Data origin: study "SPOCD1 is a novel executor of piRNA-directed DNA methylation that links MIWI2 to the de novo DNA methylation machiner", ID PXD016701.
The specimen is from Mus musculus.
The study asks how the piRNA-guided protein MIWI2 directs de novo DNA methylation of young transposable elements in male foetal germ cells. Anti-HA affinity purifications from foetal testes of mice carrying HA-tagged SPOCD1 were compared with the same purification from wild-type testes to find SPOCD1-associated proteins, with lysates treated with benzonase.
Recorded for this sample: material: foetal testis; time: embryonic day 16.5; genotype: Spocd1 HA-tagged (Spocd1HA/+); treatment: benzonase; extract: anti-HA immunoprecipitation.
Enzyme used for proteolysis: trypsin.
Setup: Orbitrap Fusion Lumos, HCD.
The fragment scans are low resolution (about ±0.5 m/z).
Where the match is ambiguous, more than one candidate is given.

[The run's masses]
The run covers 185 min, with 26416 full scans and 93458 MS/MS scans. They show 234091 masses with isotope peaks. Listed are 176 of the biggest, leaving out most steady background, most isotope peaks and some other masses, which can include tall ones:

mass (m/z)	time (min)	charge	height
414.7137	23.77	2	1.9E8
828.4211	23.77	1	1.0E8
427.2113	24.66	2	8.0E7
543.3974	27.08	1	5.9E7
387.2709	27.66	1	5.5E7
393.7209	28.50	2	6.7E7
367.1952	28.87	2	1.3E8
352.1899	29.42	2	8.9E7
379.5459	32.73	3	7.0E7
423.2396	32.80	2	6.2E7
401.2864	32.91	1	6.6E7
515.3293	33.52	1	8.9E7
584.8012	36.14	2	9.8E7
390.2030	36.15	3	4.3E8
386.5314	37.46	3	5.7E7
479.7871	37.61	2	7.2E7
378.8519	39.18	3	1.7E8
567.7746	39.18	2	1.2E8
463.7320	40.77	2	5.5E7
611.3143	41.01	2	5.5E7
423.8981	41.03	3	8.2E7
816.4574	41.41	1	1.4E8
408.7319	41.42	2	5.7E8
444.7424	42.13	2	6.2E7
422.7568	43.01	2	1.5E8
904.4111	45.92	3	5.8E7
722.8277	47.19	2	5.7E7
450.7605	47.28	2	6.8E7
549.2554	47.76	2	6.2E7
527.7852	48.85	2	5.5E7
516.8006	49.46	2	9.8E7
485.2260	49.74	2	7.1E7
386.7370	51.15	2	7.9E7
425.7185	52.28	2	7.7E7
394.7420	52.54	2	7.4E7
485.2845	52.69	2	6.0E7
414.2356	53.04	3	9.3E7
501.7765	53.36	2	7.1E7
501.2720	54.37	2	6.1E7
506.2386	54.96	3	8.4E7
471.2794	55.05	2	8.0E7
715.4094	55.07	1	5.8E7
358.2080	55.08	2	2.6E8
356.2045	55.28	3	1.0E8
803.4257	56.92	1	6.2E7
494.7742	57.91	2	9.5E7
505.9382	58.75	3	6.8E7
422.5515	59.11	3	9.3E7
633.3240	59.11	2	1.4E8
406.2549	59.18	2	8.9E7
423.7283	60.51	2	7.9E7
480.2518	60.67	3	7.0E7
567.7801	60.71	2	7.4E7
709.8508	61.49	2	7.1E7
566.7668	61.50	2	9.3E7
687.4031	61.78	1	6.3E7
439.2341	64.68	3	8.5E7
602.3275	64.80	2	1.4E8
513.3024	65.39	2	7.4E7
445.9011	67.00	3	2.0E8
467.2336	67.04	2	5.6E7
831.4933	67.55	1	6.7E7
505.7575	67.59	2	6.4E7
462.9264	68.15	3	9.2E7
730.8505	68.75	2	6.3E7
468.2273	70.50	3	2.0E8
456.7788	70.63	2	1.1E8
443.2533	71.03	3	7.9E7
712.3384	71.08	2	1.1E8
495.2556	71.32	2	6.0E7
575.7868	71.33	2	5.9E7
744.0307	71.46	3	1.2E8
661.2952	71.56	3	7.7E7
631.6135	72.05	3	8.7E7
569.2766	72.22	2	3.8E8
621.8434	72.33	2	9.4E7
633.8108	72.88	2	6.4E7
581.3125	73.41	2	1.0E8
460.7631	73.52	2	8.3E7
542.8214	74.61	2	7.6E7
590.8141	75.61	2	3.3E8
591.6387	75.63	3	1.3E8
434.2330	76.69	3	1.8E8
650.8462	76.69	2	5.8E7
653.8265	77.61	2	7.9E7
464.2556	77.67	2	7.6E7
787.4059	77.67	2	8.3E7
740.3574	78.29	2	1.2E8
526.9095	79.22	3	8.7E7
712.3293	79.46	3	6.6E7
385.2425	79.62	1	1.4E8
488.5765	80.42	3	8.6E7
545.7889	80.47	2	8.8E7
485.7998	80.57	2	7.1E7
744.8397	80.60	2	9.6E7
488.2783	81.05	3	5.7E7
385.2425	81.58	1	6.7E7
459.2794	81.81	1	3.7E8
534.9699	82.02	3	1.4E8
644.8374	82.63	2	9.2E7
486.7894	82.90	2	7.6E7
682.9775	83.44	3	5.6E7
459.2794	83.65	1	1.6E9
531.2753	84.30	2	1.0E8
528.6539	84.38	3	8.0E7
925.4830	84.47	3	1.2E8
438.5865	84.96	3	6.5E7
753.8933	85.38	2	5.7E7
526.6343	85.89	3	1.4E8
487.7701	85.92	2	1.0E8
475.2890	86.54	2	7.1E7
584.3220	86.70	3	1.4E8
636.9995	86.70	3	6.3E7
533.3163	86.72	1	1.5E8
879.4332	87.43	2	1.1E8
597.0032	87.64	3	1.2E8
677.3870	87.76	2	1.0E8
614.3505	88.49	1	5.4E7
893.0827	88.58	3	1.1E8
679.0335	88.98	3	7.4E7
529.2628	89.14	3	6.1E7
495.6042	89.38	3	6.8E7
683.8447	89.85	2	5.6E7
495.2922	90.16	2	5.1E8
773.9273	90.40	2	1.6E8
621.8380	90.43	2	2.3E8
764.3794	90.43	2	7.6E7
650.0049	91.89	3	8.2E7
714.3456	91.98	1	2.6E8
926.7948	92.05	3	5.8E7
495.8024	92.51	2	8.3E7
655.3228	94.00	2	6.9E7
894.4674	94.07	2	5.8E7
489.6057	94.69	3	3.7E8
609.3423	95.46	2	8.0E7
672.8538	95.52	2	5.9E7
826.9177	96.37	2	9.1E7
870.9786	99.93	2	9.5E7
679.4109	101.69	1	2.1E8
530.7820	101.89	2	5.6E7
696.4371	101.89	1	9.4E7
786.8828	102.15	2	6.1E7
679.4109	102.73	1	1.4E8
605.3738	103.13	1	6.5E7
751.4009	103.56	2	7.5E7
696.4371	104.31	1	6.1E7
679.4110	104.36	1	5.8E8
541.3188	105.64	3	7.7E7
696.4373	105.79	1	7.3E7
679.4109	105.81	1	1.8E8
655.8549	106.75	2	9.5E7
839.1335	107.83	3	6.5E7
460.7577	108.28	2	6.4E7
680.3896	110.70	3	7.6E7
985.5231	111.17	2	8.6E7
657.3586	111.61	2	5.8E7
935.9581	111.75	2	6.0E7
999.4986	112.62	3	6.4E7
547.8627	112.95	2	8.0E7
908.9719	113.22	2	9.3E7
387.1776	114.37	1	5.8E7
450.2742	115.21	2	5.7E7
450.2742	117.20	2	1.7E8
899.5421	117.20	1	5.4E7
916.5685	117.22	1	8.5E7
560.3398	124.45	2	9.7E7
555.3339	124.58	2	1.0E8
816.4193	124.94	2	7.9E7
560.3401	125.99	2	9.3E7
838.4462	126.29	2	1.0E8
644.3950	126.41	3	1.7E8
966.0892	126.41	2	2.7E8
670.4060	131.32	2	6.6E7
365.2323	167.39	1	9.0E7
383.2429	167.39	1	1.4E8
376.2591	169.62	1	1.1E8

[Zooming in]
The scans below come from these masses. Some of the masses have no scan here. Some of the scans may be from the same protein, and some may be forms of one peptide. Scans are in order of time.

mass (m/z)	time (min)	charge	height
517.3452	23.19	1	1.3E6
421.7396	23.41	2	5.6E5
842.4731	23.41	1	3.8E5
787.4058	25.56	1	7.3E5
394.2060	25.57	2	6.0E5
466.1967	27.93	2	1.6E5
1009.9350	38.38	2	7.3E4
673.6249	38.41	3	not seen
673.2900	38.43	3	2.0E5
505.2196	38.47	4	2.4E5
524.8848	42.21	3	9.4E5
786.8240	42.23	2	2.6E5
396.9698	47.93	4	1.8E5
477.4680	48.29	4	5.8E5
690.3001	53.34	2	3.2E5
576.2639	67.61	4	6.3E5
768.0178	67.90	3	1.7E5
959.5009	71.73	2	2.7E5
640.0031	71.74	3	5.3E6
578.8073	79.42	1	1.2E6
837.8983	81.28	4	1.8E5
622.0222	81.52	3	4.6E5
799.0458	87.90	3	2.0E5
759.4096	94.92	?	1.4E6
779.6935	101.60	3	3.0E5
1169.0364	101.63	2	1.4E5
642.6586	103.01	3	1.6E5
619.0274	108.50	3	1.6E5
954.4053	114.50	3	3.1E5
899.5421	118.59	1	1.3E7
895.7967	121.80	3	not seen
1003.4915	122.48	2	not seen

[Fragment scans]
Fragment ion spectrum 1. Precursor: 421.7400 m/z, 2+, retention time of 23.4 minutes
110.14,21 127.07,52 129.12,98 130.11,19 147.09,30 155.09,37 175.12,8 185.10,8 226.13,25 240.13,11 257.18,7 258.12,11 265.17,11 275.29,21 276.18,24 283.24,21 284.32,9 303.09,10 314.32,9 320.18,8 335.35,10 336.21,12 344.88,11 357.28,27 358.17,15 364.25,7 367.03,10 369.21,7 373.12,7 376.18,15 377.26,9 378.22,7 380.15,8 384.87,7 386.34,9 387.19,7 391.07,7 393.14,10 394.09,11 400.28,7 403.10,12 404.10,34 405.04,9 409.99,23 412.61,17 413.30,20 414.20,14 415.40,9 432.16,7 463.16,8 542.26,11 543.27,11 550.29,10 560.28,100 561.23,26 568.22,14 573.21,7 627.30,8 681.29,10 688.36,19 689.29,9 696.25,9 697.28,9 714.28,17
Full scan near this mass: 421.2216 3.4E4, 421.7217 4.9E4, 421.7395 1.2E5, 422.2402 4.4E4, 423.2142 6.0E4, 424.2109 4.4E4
Peptide: GPKPSTQK, probability 99%
From: SWI/SNF-related matrix-associated actin-dependent regulator of chromatin subfamily A member 5 (Smarca5, Q91ZW3)
What each peak is:
127.07 → a2
129.12 → y1-H2O
147.09 → y1
155.09 → b2
257.18 → y2-H2O
258.12 → y2-NH3
265.17 → b3-H2O
275.29 → y2
283.24 → b3
344.88 → y6^2
376.18 → y3
380.15 → b4
463.16 → y4
542.26 → y5-H2O
550.29 → b6-H2O
560.28 → y5
561.23 → y5 M+1
568.22 → b6
688.36 → y6
689.29 → y6 M+1
696.25 → b7

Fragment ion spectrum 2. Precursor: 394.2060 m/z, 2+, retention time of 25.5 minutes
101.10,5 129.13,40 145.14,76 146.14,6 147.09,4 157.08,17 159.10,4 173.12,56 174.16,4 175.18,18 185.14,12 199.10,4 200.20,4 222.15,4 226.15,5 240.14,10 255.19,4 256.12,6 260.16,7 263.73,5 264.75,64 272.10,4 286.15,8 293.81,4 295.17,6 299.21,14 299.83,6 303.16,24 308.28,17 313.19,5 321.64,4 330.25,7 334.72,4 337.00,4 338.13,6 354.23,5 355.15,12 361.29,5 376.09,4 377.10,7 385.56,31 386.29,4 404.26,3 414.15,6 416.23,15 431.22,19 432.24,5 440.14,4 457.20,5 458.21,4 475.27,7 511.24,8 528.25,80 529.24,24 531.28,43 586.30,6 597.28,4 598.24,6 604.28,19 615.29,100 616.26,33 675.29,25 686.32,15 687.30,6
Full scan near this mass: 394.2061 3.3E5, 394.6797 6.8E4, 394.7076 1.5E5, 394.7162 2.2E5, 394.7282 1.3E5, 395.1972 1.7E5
Peptide: TASPQQR, probability 99%
From: CCR4-NOT transcription complex subunit 1 (Cnot1, Q6ZQ08)
What each peak is:
145.14 → a2
157.08 → y1-H2O
173.12 → b2
175.18 → y1
260.16 → b3
264.75 → y4^2
286.15 → y2-NH3
299.21 → y5-H2O^2
303.16 → y2
308.28 → y5^2
385.56 → precursor-H2O^2
414.15 → y3-NH3
431.22 → y3
432.24 → y3 M+1
457.20 → a5
511.24 → y4-NH3
528.25 → y4
529.24 → y4 M+1
597.28 → y5-H2O
598.24 → y5-NH3
615.29 → y5
616.26 → y5 M+1
686.32 → y6
687.30 → y6 M+1

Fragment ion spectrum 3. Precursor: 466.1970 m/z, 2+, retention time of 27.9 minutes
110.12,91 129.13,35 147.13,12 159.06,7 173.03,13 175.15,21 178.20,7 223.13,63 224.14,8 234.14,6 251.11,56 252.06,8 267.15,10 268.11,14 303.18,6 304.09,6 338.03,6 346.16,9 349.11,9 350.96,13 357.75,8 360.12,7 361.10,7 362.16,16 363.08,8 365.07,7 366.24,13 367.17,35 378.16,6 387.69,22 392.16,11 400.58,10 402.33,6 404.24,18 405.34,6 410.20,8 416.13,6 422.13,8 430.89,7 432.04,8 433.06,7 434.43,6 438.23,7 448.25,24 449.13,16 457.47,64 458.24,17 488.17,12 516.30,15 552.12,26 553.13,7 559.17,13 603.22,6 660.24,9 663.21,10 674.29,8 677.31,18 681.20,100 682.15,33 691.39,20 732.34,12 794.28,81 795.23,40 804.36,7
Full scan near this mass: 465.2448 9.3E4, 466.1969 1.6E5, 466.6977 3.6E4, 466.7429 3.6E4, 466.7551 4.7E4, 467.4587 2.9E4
Peptide: HLEC[Carbamidomethyl]GC[Carbamidomethyl]R, probability 99%
From: Slit homolog 3 protein (Slit3, Q9WVB4)
What each peak is:
175.15 → y1
223.13 → a2
234.14 → b2-NH3
251.11 → b2
362.16 → b3-H2O
392.16 → y3
457.47 → precursor-H2O^2
552.12 → y4
553.13 → y4 M+1
663.21 → y5-H2O
681.20 → y5
682.15 → y5 M+1
794.28 → y6
795.23 → y6 M+1

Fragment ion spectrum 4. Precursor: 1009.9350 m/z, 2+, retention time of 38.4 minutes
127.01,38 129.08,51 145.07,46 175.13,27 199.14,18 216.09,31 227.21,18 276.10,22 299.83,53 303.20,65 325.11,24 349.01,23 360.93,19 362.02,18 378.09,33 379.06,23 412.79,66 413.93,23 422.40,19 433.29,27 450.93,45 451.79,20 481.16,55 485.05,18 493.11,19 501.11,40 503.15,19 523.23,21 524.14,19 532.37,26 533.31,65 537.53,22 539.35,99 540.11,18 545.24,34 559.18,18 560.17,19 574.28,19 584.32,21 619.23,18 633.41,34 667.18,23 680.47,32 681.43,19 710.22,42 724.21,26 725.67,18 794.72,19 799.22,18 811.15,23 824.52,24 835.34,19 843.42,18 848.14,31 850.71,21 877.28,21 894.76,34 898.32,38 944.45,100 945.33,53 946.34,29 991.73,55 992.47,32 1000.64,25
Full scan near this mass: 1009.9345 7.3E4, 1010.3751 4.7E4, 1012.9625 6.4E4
Peptide: ETSKGVC[Carbamidomethyl]DKDSSGWSC[Carbamidomethyl]SK at M+1, probability 99%
From: ATP-dependent RNA helicase DDX3Y (Ddx3y, Q62095)
What each peak is:
129.08 → y1-H2O
481.16 → y4
503.15 → b5
574.28 → a6
584.32 → b6-H2O
667.18 → y5
724.21 → y6
811.15 → y7
877.28 → b8
894.76 → y16^2
898.32 → y8
1000.64 → precursor-H2O^2

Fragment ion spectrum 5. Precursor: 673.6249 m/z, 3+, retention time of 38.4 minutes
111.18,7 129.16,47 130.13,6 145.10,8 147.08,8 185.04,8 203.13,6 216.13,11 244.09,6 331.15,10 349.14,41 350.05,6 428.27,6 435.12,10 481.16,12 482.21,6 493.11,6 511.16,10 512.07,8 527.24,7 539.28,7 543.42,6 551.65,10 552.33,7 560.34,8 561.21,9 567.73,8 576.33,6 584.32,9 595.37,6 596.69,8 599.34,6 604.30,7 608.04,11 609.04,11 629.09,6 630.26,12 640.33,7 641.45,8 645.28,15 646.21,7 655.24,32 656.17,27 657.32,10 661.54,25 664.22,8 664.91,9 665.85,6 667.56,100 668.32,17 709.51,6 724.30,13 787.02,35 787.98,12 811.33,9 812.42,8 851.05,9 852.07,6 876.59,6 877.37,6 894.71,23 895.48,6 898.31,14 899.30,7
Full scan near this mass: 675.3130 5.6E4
Peptide: ETSKGVC[Carbamidomethyl]DKDSSGWSC[Carbamidomethyl]SK at M+1, probability 99%
From: ATP-dependent RNA helicase DDX3Y (Ddx3y, Q62095)
What each peak is:
129.16 → y1-H2O
147.08 → y1
203.13 → a2
216.13 → y2-H2O
428.27 → b4-H2O
481.16 → y4
561.21 → b10^2
584.32 → b6-H2O
596.69 → y16^3
604.30 → b11^2
724.30 → y6
787.02 → y14^2
811.33 → y7
851.05 → y15^2
894.71 → y16^2
898.31 → y8
899.30 → y8 M+1

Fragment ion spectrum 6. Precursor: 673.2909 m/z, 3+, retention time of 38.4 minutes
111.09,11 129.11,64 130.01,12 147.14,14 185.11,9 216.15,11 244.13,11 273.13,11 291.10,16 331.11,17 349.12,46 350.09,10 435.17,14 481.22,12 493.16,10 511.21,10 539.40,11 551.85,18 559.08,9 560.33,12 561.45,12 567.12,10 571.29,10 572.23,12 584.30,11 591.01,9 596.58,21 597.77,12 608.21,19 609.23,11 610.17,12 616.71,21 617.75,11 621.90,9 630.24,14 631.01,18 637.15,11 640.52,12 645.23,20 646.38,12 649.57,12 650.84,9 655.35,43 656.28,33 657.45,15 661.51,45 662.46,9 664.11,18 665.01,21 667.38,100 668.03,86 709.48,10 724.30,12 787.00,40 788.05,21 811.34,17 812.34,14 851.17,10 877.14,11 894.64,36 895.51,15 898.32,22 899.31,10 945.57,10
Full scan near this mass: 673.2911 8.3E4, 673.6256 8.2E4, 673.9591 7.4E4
Peptide: ETSKGVC[Carbamidomethyl]DKDSSGWSC[Carbamidomethyl]SK, probability 99%
From: ATP-dependent RNA helicase DDX3Y (Ddx3y, Q62095)
What each peak is:
129.11 → y1-H2O
147.14 → y1
216.15 → y2-H2O
481.22 → y4
571.29 → y10^2
584.30 → b6-H2O
667.38 → y5
724.30 → y6
787.00 → y14^2
811.34 → y7
851.17 → y15^2
894.64 → y16^2
898.32 → y8
899.31 → y8 M+1

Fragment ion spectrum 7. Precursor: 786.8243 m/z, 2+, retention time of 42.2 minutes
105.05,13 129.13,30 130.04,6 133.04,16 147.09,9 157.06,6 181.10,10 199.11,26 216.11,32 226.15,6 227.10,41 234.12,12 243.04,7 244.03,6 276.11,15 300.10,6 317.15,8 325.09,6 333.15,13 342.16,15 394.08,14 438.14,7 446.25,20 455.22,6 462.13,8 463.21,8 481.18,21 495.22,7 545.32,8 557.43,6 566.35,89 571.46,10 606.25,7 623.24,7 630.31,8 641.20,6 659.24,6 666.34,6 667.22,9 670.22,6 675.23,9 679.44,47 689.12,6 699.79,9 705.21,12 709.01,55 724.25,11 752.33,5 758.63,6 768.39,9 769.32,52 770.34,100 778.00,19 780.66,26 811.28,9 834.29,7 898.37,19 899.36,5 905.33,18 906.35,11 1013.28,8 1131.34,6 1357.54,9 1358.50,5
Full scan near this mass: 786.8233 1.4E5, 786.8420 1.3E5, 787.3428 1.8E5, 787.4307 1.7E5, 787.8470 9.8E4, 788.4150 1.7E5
Compared with scan 6, this peptide measures about 445.22 Da lighter. The peaks in common include scan 6's y1, y4, y5, y6, y7, y8 and y10^2.
Peptide: GVC[Carbamidomethyl]DKDSSGWSC[Carbamidomethyl]SK, probability 99%
From: ATP-dependent RNA helicase DDX3Y (Ddx3y, Q62095)
What each peak is:
129.13 → a2 or y1-H2O
147.09 → y1
157.06 → b2
216.11 → y2-H2O
234.12 → y2
300.10 → b3-NH3
317.15 → b3
394.08 → y3
481.18 → y4
571.46 → y10^2
667.22 → y5
670.22 → b12^2
675.23 → b6
699.79 → y12-H2O^2
709.01 → y12^2
724.25 → y6
778.00 → precursor-H2O^2
811.28 → y7
898.37 → y8
899.36 → y8 M+1
906.35 → b9
1013.28 → y9

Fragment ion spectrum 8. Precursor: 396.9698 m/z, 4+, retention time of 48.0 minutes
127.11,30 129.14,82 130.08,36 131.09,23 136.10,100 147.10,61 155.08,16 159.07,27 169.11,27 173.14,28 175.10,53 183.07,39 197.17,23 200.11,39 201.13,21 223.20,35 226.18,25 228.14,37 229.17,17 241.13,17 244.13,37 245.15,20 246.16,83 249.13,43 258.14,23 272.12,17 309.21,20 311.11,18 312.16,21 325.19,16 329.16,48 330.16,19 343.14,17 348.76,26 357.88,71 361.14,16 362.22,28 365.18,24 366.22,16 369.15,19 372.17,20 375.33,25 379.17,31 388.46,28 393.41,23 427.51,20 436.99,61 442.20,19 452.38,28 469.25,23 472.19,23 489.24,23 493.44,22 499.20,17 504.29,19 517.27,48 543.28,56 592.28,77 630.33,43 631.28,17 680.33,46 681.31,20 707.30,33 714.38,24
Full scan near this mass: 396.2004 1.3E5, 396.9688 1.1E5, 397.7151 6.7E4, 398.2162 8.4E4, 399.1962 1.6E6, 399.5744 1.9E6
Peptide: NLDEQLSAPKKDVK, probability 99%
From: CCR4-NOT transcription complex subunit 1 (Cnot1, Q6ZQ08)
What each peak is:
129.14 → y1-H2O
147.10 → y1
200.11 → a2
228.14 → b2
246.16 → y2
325.19 → b3-H2O
343.14 → b3
361.14 → y3
393.41 → y7^2
436.99 → y8^2
472.19 → b4
489.24 → y4
493.44 → y9^2
714.38 → y6

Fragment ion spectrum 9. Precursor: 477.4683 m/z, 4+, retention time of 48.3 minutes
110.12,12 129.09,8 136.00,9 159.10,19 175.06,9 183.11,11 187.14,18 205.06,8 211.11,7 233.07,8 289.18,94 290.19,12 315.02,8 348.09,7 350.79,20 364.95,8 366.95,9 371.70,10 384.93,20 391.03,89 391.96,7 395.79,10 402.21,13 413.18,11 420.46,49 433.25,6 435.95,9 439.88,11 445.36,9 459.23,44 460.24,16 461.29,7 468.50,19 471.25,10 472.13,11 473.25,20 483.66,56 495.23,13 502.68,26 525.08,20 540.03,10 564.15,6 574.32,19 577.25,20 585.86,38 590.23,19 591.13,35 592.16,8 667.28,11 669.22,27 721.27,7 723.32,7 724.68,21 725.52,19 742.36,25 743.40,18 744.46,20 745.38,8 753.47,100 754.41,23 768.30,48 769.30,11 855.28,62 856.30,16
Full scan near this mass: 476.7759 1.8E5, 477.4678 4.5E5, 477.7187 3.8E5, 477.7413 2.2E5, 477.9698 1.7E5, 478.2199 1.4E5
Peptide: GRFDDHGRNDYDGIGGR, probability 99%
From: ATP-dependent RNA helicase DDX3Y (Ddx3y, Q62095)
What each peak is:
110.12 → imm. H
136.00 → imm. Y
175.06 → y1
289.18 → y3
364.95 → b6^2
391.03 → b10^3
402.21 → y4
459.23 → y5
460.24 → y5 M+1
471.25 → b8^2
473.25 → precursor-H2O^4
483.66 → y9^2 or b12^3
574.32 → y6
585.86 → b10^2
590.23 → y11^2
591.13 → b5
592.16 → b5 M+1
667.28 → b11^2
724.68 → b12^2
744.46 → b13-H2O^2
753.47 → b13^2
768.30 → b7-NH3
769.30 → b7-NH3 M+1

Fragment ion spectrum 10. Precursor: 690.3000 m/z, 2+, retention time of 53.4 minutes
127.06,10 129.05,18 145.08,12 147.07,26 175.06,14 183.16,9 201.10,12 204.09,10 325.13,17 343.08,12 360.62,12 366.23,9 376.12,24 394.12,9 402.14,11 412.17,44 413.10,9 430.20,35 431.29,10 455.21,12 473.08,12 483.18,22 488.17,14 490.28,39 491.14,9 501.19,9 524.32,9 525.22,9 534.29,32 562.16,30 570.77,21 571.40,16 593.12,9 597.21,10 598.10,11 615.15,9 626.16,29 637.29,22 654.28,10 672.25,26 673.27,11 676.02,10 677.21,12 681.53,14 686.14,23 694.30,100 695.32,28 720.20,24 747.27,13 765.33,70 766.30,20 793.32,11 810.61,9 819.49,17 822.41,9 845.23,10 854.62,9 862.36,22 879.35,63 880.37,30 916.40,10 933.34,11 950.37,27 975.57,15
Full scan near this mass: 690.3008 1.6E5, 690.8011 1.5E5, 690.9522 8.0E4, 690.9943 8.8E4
Peptide: [Gln->pyro-Glu]-QSSGSANAGFNSNR, probability 99%
From: ATP-dependent RNA helicase DDX3Y (Ddx3y, Q62095)
What each peak is:
175.06 → y1
325.13 → b4-H2O
343.08 → b4
376.12 → y3
402.14 → a5
412.17 → b5-H2O
430.20 → b5
431.29 → b5 M+1
473.08 → a6 or y4-NH3
483.18 → b6-H2O
490.28 → y4
491.14 → y4 M+1
501.19 → b6
597.21 → b7-H2O
615.15 → b7
637.29 → y5
681.53 → precursor-H2O^2
686.14 → b8
694.30 → y6
695.32 → y6 M+1
747.27 → y7-H2O
765.33 → y7
766.30 → y7 M+1
862.36 → y8-NH3 or a10
879.35 → y8
880.37 → y8 M+1
933.34 → y9-NH3
950.37 → y9

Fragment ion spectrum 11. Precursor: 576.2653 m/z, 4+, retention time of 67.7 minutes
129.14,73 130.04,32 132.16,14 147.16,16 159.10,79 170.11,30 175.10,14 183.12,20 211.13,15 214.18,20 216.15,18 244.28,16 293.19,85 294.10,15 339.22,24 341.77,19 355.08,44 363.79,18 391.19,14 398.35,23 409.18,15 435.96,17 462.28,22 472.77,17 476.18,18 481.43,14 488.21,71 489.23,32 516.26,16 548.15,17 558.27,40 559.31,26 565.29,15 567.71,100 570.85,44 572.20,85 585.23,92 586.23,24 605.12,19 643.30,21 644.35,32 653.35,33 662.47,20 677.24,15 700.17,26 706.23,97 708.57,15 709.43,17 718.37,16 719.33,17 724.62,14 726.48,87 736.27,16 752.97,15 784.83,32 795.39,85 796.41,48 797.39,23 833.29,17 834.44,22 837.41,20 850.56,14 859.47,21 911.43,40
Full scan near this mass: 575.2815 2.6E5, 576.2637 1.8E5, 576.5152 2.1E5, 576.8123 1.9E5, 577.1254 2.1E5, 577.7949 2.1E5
Peptide: WSDRSDEDDWSKPLPPSER, probability 99%
From: ATP-dependent RNA helicase DDX3Y (Ddx3y, Q62095)
What each peak is:
159.10 → imm. W
175.10 → y1
293.19 → y5^2
391.19 → y3
398.35 → y7^2
462.28 → y8^2
488.21 → y4
585.23 → y5
586.23 → y5 M+1
677.24 → y17^3
706.23 → y18^3
795.39 → y7
796.41 → y7 M+1
850.56 → b14-H2O^2
859.47 → b14^2

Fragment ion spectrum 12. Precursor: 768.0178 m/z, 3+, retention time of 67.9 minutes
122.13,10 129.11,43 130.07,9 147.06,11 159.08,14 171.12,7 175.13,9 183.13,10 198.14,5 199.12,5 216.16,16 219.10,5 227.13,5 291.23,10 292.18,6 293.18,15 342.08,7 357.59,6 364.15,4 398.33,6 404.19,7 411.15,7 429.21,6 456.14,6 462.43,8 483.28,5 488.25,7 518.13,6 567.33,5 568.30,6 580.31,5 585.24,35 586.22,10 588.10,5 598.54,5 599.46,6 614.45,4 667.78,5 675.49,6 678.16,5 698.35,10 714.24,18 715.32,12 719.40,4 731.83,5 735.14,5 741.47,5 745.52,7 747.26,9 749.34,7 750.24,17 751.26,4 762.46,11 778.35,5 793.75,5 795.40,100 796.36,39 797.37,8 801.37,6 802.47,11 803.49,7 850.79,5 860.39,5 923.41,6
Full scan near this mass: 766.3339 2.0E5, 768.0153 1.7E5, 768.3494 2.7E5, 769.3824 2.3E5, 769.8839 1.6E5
The same neutral mass as scan 11, in a different charge state and at about the same time. The peaks in common include scan 11's y1, y4, y5, y5^2 and y7.
Peptide: WSDRSDEDDWSKPLPPSER, probability 99%
From: ATP-dependent RNA helicase DDX3Y (Ddx3y, Q62095)
What each peak is:
159.08 → imm. W
175.13 → y1
293.18 → y5^2
488.25 → y4
585.24 → y5
586.22 → y5 M+1
698.35 → y6
714.24 → y12^2
747.26 → b6
795.40 → y7
796.36 → y7 M+1
923.41 → y8

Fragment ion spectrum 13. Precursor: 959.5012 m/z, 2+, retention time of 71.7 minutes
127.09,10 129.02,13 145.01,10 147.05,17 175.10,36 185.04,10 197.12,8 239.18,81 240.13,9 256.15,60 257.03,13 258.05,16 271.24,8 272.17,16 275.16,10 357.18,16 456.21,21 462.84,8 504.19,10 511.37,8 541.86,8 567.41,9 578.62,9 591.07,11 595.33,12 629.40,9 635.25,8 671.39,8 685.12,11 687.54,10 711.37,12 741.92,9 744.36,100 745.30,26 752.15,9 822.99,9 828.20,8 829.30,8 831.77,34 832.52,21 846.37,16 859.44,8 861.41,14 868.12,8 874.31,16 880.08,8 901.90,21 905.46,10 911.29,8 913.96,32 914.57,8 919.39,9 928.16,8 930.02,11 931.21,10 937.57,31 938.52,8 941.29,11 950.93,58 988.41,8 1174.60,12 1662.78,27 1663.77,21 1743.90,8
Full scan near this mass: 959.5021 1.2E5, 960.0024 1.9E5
Peptide: VRPC[Carbamidomethyl]VVYGGADTVQQIR, probability 99%
From: ATP-dependent RNA helicase DDX3Y (Ddx3y, Q62095)
What each peak is:
175.10 → y1
239.18 → b2-NH3
256.15 → b2
271.24 → y2-NH3
595.33 → b5-NH3 or y11-H2O^2
711.37 → b6
744.36 → y6
745.30 → y6 M+1
822.99 → y15-H2O^2
831.77 → y15^2
846.37 → a7
859.44 → y7
874.31 → b7
950.93 → precursor-H2O^2
988.41 → b9
1174.60 → b11
1662.78 → y15
1663.77 → y15 M+1
1743.90 → b16

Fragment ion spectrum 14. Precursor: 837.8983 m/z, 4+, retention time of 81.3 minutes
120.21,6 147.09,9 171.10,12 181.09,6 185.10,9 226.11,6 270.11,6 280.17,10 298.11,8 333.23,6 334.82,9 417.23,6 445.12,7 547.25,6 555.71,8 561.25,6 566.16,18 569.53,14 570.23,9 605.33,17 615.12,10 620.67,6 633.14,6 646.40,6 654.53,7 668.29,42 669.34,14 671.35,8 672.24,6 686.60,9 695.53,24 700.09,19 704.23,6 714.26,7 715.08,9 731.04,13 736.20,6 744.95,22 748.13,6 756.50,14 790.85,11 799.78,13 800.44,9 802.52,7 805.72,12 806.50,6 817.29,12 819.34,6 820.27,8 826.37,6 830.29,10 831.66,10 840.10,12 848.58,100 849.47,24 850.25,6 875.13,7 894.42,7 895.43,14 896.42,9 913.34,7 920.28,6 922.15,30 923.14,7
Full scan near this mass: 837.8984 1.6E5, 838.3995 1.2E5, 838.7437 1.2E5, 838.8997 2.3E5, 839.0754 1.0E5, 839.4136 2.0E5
Peptide: VANEESEHNQAPTVFPSLGTSEEGGLPHTSAR, probability 99%
From: Short transient receptor potential channel 4-associated protein (Trpc4ap, Q9JLV2)
What each peak is:
120.21 → imm. F
171.10 → b2
333.23 → y3
334.82 → y6^2
417.23 → y4-NH3
566.16 → y17^3
605.33 → b11^2
615.12 → y18^3
668.29 → y6
669.34 → y6 M+1
671.35 → y13^2
700.09 → y14^2
704.23 → b13^2
756.50 → y15^2
799.78 → y16^2
848.58 → y17^2
895.43 → y9
922.15 → y18^2

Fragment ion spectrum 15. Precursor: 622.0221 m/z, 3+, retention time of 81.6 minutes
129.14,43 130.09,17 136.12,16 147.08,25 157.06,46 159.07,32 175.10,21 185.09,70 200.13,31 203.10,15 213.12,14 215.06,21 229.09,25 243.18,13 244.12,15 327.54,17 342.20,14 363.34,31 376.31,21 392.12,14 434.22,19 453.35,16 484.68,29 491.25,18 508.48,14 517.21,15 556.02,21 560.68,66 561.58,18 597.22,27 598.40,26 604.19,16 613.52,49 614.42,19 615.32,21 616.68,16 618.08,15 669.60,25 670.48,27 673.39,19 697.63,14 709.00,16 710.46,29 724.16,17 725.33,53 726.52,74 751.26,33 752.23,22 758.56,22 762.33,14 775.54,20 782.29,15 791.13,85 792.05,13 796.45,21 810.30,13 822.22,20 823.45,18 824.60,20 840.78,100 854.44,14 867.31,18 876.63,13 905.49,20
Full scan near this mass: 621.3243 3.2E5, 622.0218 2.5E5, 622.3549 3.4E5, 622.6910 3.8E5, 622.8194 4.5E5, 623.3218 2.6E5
Peptide: ALVELIDKSVAPHVSASK, probability 99%
From: Tudor domain-containing protein 1 (Tdrd1, Q99MV1)
What each peak is:
129.14 → y1-H2O
147.08 → y1
157.06 → a2
185.09 → b2
363.34 → y7^2
392.12 → y4
491.25 → y5
556.02 → y11^2
560.68 → y16^3
613.52 → y12^2
725.33 → y7
726.52 → y14^2
791.13 → y15^2
796.45 → y8
840.78 → y16^2

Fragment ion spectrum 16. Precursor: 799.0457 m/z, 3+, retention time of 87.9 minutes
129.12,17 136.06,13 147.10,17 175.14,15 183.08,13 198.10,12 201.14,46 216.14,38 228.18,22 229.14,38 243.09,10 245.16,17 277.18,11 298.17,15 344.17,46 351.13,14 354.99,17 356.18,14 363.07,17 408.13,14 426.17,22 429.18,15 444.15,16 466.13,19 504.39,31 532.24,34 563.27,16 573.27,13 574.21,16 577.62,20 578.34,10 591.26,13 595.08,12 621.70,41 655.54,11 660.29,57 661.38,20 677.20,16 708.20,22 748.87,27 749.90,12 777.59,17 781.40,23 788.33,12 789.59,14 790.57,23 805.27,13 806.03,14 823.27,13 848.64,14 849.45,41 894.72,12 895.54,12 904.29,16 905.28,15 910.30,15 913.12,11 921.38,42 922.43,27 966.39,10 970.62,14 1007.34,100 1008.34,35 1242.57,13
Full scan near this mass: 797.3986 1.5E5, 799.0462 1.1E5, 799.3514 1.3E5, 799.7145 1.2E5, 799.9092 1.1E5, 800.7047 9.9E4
Peptide: LDDLNQSLADYC[Carbamidomethyl]AQKPPN[Deamidated]GFK, probability 98%
From: Tudor domain-containing protein 1 (Tdrd1, Q99MV1)
What each peak is:
129.12 → y1-H2O
136.06 → imm. Y
147.10 → y1
201.14 → a2
229.14 → b2
277.18 → y2-NH3
344.17 → b3
351.13 → y3
429.18 → a4
466.13 → y4
563.27 → y5
574.21 → y10^2
660.29 → y6
661.38 → y6 M+1
748.87 → y13^2
788.33 → y7
805.27 → y14^2
913.12 → y16^2

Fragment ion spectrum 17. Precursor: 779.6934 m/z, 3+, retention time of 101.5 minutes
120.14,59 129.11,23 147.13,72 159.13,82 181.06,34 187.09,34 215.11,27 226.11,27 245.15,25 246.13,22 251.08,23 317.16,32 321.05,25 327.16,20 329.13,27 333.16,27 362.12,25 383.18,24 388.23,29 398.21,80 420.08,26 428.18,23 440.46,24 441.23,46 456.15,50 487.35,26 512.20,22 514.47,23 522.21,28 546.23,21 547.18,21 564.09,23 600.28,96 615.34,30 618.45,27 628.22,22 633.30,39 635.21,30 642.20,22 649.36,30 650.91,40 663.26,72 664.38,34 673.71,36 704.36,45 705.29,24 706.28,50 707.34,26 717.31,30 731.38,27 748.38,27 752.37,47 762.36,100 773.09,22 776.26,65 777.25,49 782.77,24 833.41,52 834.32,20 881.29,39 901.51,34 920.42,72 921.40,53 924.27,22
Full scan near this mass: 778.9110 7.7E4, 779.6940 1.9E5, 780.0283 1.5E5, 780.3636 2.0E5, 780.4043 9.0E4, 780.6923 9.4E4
Peptide: C[Carbamidomethyl]C[Carbamidomethyl]VSGVIPTAGEWSEGC[Carbamidomethyl]VAAVK, probability 99%
From: Tudor domain-containing protein 1 (Tdrd1, Q99MV1)
What each peak is:
129.11 → y1-H2O
147.13 → y1
159.13 → imm. W
246.13 → y2
317.16 → y3
321.05 → b2
388.23 → y4
420.08 → b3
487.35 → y5
546.23 → b5-H2O
564.09 → b5
618.45 → y11^2
635.21 → a6
663.26 → b6
664.38 → b6 M+1
704.36 → y7
705.29 → y7 M+1
748.38 → a7
776.26 → b7
833.41 → y8
834.32 → y8 M+1
920.42 → y9
921.40 → y9 M+1

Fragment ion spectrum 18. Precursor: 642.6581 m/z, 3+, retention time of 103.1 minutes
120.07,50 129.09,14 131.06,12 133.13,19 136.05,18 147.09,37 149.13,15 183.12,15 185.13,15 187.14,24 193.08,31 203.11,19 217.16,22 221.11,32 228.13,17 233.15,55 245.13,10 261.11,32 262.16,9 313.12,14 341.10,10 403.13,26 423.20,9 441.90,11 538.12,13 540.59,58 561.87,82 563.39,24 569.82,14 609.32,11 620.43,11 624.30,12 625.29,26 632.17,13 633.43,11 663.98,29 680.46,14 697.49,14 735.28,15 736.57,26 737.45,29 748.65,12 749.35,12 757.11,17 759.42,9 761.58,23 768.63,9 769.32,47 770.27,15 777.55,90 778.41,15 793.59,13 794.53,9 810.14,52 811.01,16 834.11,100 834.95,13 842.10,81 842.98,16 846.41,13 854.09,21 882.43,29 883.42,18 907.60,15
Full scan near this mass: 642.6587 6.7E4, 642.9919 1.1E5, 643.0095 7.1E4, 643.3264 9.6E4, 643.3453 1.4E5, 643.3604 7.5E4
Peptide: GYSPQDIAVLFSTDREK, probability 80%; another sequence or form, probability 20%
From: Schlafen family member 9 (Slfn9, B1ARD6), if the peptide is right
What each peak is:
120.07 → imm. F
129.09 → y1-H2O
136.05 → imm. Y
147.09 → y1
193.08 → a2
203.11 → b2-H2O or b4^2
221.11 → b2
441.90 → y7^2
540.59 → y14^3
697.49 → y12^2
735.28 → y6
761.58 → y13^2
810.14 → y14^2
882.43 → y7
883.42 → y7 M+1

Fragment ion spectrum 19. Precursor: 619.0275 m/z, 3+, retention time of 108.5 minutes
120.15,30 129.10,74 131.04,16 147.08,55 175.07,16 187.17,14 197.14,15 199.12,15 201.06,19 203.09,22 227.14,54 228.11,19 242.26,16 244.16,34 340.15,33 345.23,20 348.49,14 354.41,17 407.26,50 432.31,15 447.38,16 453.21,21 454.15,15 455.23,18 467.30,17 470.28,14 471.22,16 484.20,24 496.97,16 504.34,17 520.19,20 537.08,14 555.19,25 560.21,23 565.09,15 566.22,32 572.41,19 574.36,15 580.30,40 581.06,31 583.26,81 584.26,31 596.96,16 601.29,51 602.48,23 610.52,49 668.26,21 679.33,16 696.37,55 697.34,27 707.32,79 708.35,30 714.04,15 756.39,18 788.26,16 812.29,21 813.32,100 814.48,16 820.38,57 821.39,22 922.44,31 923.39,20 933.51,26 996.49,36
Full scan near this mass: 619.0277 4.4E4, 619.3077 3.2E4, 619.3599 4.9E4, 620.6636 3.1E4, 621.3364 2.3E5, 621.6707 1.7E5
Peptide: NKLQVLPELLFQSTPK, probability 98%
From: Slit homolog 3 protein (Slit3, Q9WVB4)
What each peak is:
120.15 → imm. F
129.10 → y1-H2O
147.08 → y1
244.16 → y2
345.23 → y3
432.31 → y4
467.30 → y8^2 or b4-NH3
484.20 → b4
560.21 → y5
580.30 → y10^2
583.26 → b5
584.26 → b5 M+1
679.33 → b6-NH3
696.37 → b6
697.34 → b6 M+1
707.32 → y6
708.35 → y6 M+1
756.39 → b13^2
820.38 → y7
821.39 → y7 M+1
922.44 → b8
923.39 → b8 M+1
933.51 → y8

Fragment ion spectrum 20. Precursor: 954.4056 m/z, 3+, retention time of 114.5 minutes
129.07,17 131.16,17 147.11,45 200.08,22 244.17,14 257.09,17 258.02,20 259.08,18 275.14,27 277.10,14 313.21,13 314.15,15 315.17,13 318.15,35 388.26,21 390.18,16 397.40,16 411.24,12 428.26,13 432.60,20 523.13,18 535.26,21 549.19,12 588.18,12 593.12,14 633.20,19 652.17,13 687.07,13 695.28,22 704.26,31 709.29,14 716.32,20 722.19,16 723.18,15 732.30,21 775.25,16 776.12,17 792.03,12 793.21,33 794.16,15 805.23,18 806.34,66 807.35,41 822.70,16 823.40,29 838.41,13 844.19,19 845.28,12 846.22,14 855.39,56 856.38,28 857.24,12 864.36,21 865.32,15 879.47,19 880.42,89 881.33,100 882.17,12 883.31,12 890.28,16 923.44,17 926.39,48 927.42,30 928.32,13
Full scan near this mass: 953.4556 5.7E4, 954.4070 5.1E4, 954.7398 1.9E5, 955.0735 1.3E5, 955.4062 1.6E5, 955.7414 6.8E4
Peptide: EM[Oxidation]MDQAAAQLAQDNC[Carbamidomethyl]ELAC[Carbamidomethyl]C[Carbamidomethyl]FIQK, probability 90%; EMM[Oxidation]DQAAAQLAQDNC[Carbamidomethyl]ELAC[Carbamidomethyl]C[Carbamidomethyl]FIQK, probability 5%
From: CCR4-NOT transcription complex subunit 1 (Cnot1, Q6ZQ08)
What each peak is under the best match:
129.07 → y1-H2O
147.11 → y1
257.09 → y2-H2O
275.14 → y2
277.10 → b2
388.26 → y3
428.26 → y6^2
523.13 → b4
535.26 → y4
633.20 → b5-H2O
695.28 → y5
704.26 → b6-H2O
722.19 → b6
775.25 → b7-H2O
793.21 → b7
794.16 → b7 M+1
838.41 → b15-H2O^2 or y6-NH3
855.39 → y6
856.38 → y6 M+1
864.36 → b8
865.32 → b8 M+1
926.39 → y7
927.42 → y7 M+1

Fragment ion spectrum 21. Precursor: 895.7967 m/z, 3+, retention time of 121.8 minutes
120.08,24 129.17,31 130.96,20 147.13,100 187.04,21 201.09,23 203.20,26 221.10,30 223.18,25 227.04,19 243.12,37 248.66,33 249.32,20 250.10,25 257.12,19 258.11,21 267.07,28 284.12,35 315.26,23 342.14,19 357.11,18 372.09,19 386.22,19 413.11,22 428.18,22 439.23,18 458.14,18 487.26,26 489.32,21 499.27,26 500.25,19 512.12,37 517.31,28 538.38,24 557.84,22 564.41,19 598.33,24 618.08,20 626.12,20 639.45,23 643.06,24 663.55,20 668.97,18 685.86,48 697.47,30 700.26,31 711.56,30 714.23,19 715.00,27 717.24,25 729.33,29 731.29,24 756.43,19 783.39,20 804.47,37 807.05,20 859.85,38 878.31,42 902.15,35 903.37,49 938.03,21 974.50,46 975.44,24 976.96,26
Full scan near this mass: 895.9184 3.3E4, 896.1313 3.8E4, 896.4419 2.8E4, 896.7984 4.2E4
Peptide: GEQINSAALPEMENQVAVSSLSAVIK, probability 90%
From: DNA mismatch repair protein Msh2 (Msh2, P43247)
What each peak is:
147.13 → y1
187.04 → b2
243.12 → y2-NH3
428.18 → b4
499.27 → y5-H2O
517.31 → y5
685.86 → b13^2
700.26 → b7
804.47 → y8
807.05 → b15^2
903.37 → y9
974.50 → y10
975.44 → y10 M+1

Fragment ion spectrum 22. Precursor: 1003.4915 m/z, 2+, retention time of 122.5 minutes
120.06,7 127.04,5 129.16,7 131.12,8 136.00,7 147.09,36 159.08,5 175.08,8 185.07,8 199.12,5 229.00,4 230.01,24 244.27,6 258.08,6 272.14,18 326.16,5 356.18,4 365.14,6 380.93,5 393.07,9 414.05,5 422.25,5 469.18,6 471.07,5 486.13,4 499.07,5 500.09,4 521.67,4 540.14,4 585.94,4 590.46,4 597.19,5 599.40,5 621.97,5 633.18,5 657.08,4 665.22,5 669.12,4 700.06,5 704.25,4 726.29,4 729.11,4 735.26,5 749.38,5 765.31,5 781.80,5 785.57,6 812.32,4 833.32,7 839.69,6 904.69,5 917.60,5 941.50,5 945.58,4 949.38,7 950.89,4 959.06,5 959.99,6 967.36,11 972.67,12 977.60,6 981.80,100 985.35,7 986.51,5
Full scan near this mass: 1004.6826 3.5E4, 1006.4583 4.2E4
Peptide: unknown

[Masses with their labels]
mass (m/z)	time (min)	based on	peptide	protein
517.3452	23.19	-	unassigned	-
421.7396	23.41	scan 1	GPKPSTQK	Smarca5
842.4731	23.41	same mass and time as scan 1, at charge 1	GPKPSTQK	Smarca5
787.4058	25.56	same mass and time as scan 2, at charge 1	TASPQQR	Cnot1
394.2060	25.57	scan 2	TASPQQR	Cnot1
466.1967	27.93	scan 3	HLEC[Carbamidomethyl]GC[Carbamidomethyl]R	Slit3
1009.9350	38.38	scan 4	ETSKGVC[Carbamidomethyl]DKDSSGWSC[Carbamidomethyl]SK at M+1	Ddx3y
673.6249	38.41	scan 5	ETSKGVC[Carbamidomethyl]DKDSSGWSC[Carbamidomethyl]SK at M+1	Ddx3y
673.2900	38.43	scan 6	ETSKGVC[Carbamidomethyl]DKDSSGWSC[Carbamidomethyl]SK	Ddx3y
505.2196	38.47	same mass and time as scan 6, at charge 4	ETSKGVC[Carbamidomethyl]DKDSSGWSC[Carbamidomethyl]SK	Ddx3y
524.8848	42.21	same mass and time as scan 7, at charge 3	GVC[Carbamidomethyl]DKDSSGWSC[Carbamidomethyl]SK	Ddx3y
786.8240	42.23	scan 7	GVC[Carbamidomethyl]DKDSSGWSC[Carbamidomethyl]SK	Ddx3y
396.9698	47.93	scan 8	NLDEQLSAPKKDVK	Cnot1
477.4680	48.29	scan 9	GRFDDHGRNDYDGIGGR	Ddx3y
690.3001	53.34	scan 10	[Gln->pyro-Glu]-QSSGSANAGFNSNR	Ddx3y
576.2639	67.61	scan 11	WSDRSDEDDWSKPLPPSER	Ddx3y
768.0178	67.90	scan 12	WSDRSDEDDWSKPLPPSER	Ddx3y
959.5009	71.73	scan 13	VRPC[Carbamidomethyl]VVYGGADTVQQIR	Ddx3y
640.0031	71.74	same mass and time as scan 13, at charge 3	VRPC[Carbamidomethyl]VVYGGADTVQQIR	Ddx3y
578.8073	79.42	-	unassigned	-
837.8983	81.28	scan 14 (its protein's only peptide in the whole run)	VANEESEHNQAPTVFPSLGTSEEGGLPHTSAR	Trpc4ap (rests on one peptide)
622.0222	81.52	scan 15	ALVELIDKSVAPHVSASK	Tdrd1
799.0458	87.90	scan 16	LDDLNQSLADYC[Carbamidomethyl]AQKPPN[Deamidated]GFK	Tdrd1
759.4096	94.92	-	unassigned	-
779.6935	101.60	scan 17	C[Carbamidomethyl]C[Carbamidomethyl]VSGVIPTAGEWSEGC[Carbamidomethyl]VAAVK	Tdrd1
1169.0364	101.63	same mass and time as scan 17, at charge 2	C[Carbamidomethyl]C[Carbamidomethyl]VSGVIPTAGEWSEGC[Carbamidomethyl]VAAVK	Tdrd1
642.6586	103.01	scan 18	GYSPQDIAVLFSTDREK (uncertain)	Slfn9, if the peptide is right
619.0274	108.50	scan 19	NKLQVLPELLFQSTPK	Slit3
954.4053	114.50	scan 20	EM[Oxidation]MDQAAAQLAQDNC[Carbamidomethyl]ELAC[Carbamidomethyl]C[Carbamidomethyl]FIQK (site uncertain)	Cnot1
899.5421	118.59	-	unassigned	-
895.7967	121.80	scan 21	GEQINSAALPEMENQVAVSSLSAVIK	Msh2
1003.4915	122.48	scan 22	unassigned	-

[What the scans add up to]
- Scans 2, 8 and 20: 3 peptides of CCR4-NOT transcription complex subunit 1 (Cnot1, Q6ZQ08). These scans cover residues 1310-1323 and 1478-1508 of its 2375 residues.
- Scans 3 and 19: 2 peptides of Slit homolog 3 protein (Slit3, Q9WVB4). These scans cover residues 119-134 and 1514-1520 of its 1523 residues.
- Scans 4, 5, 6, 7, 9, 10, 11, 12 and 13: 6 peptides of ATP-dependent RNA helicase DDX3Y (Ddx3y, Q62095). These scans cover residues 48-65, 94-110, 126-144, 294-310 and 602-615 of its 658 residues.
- Scans 15, 16 and 17: 3 peptides of Tudor domain-containing protein 1 (Tdrd1, Q99MV1). These scans cover residues 374-395, 643-660 and 736-756 of its 1172 residues.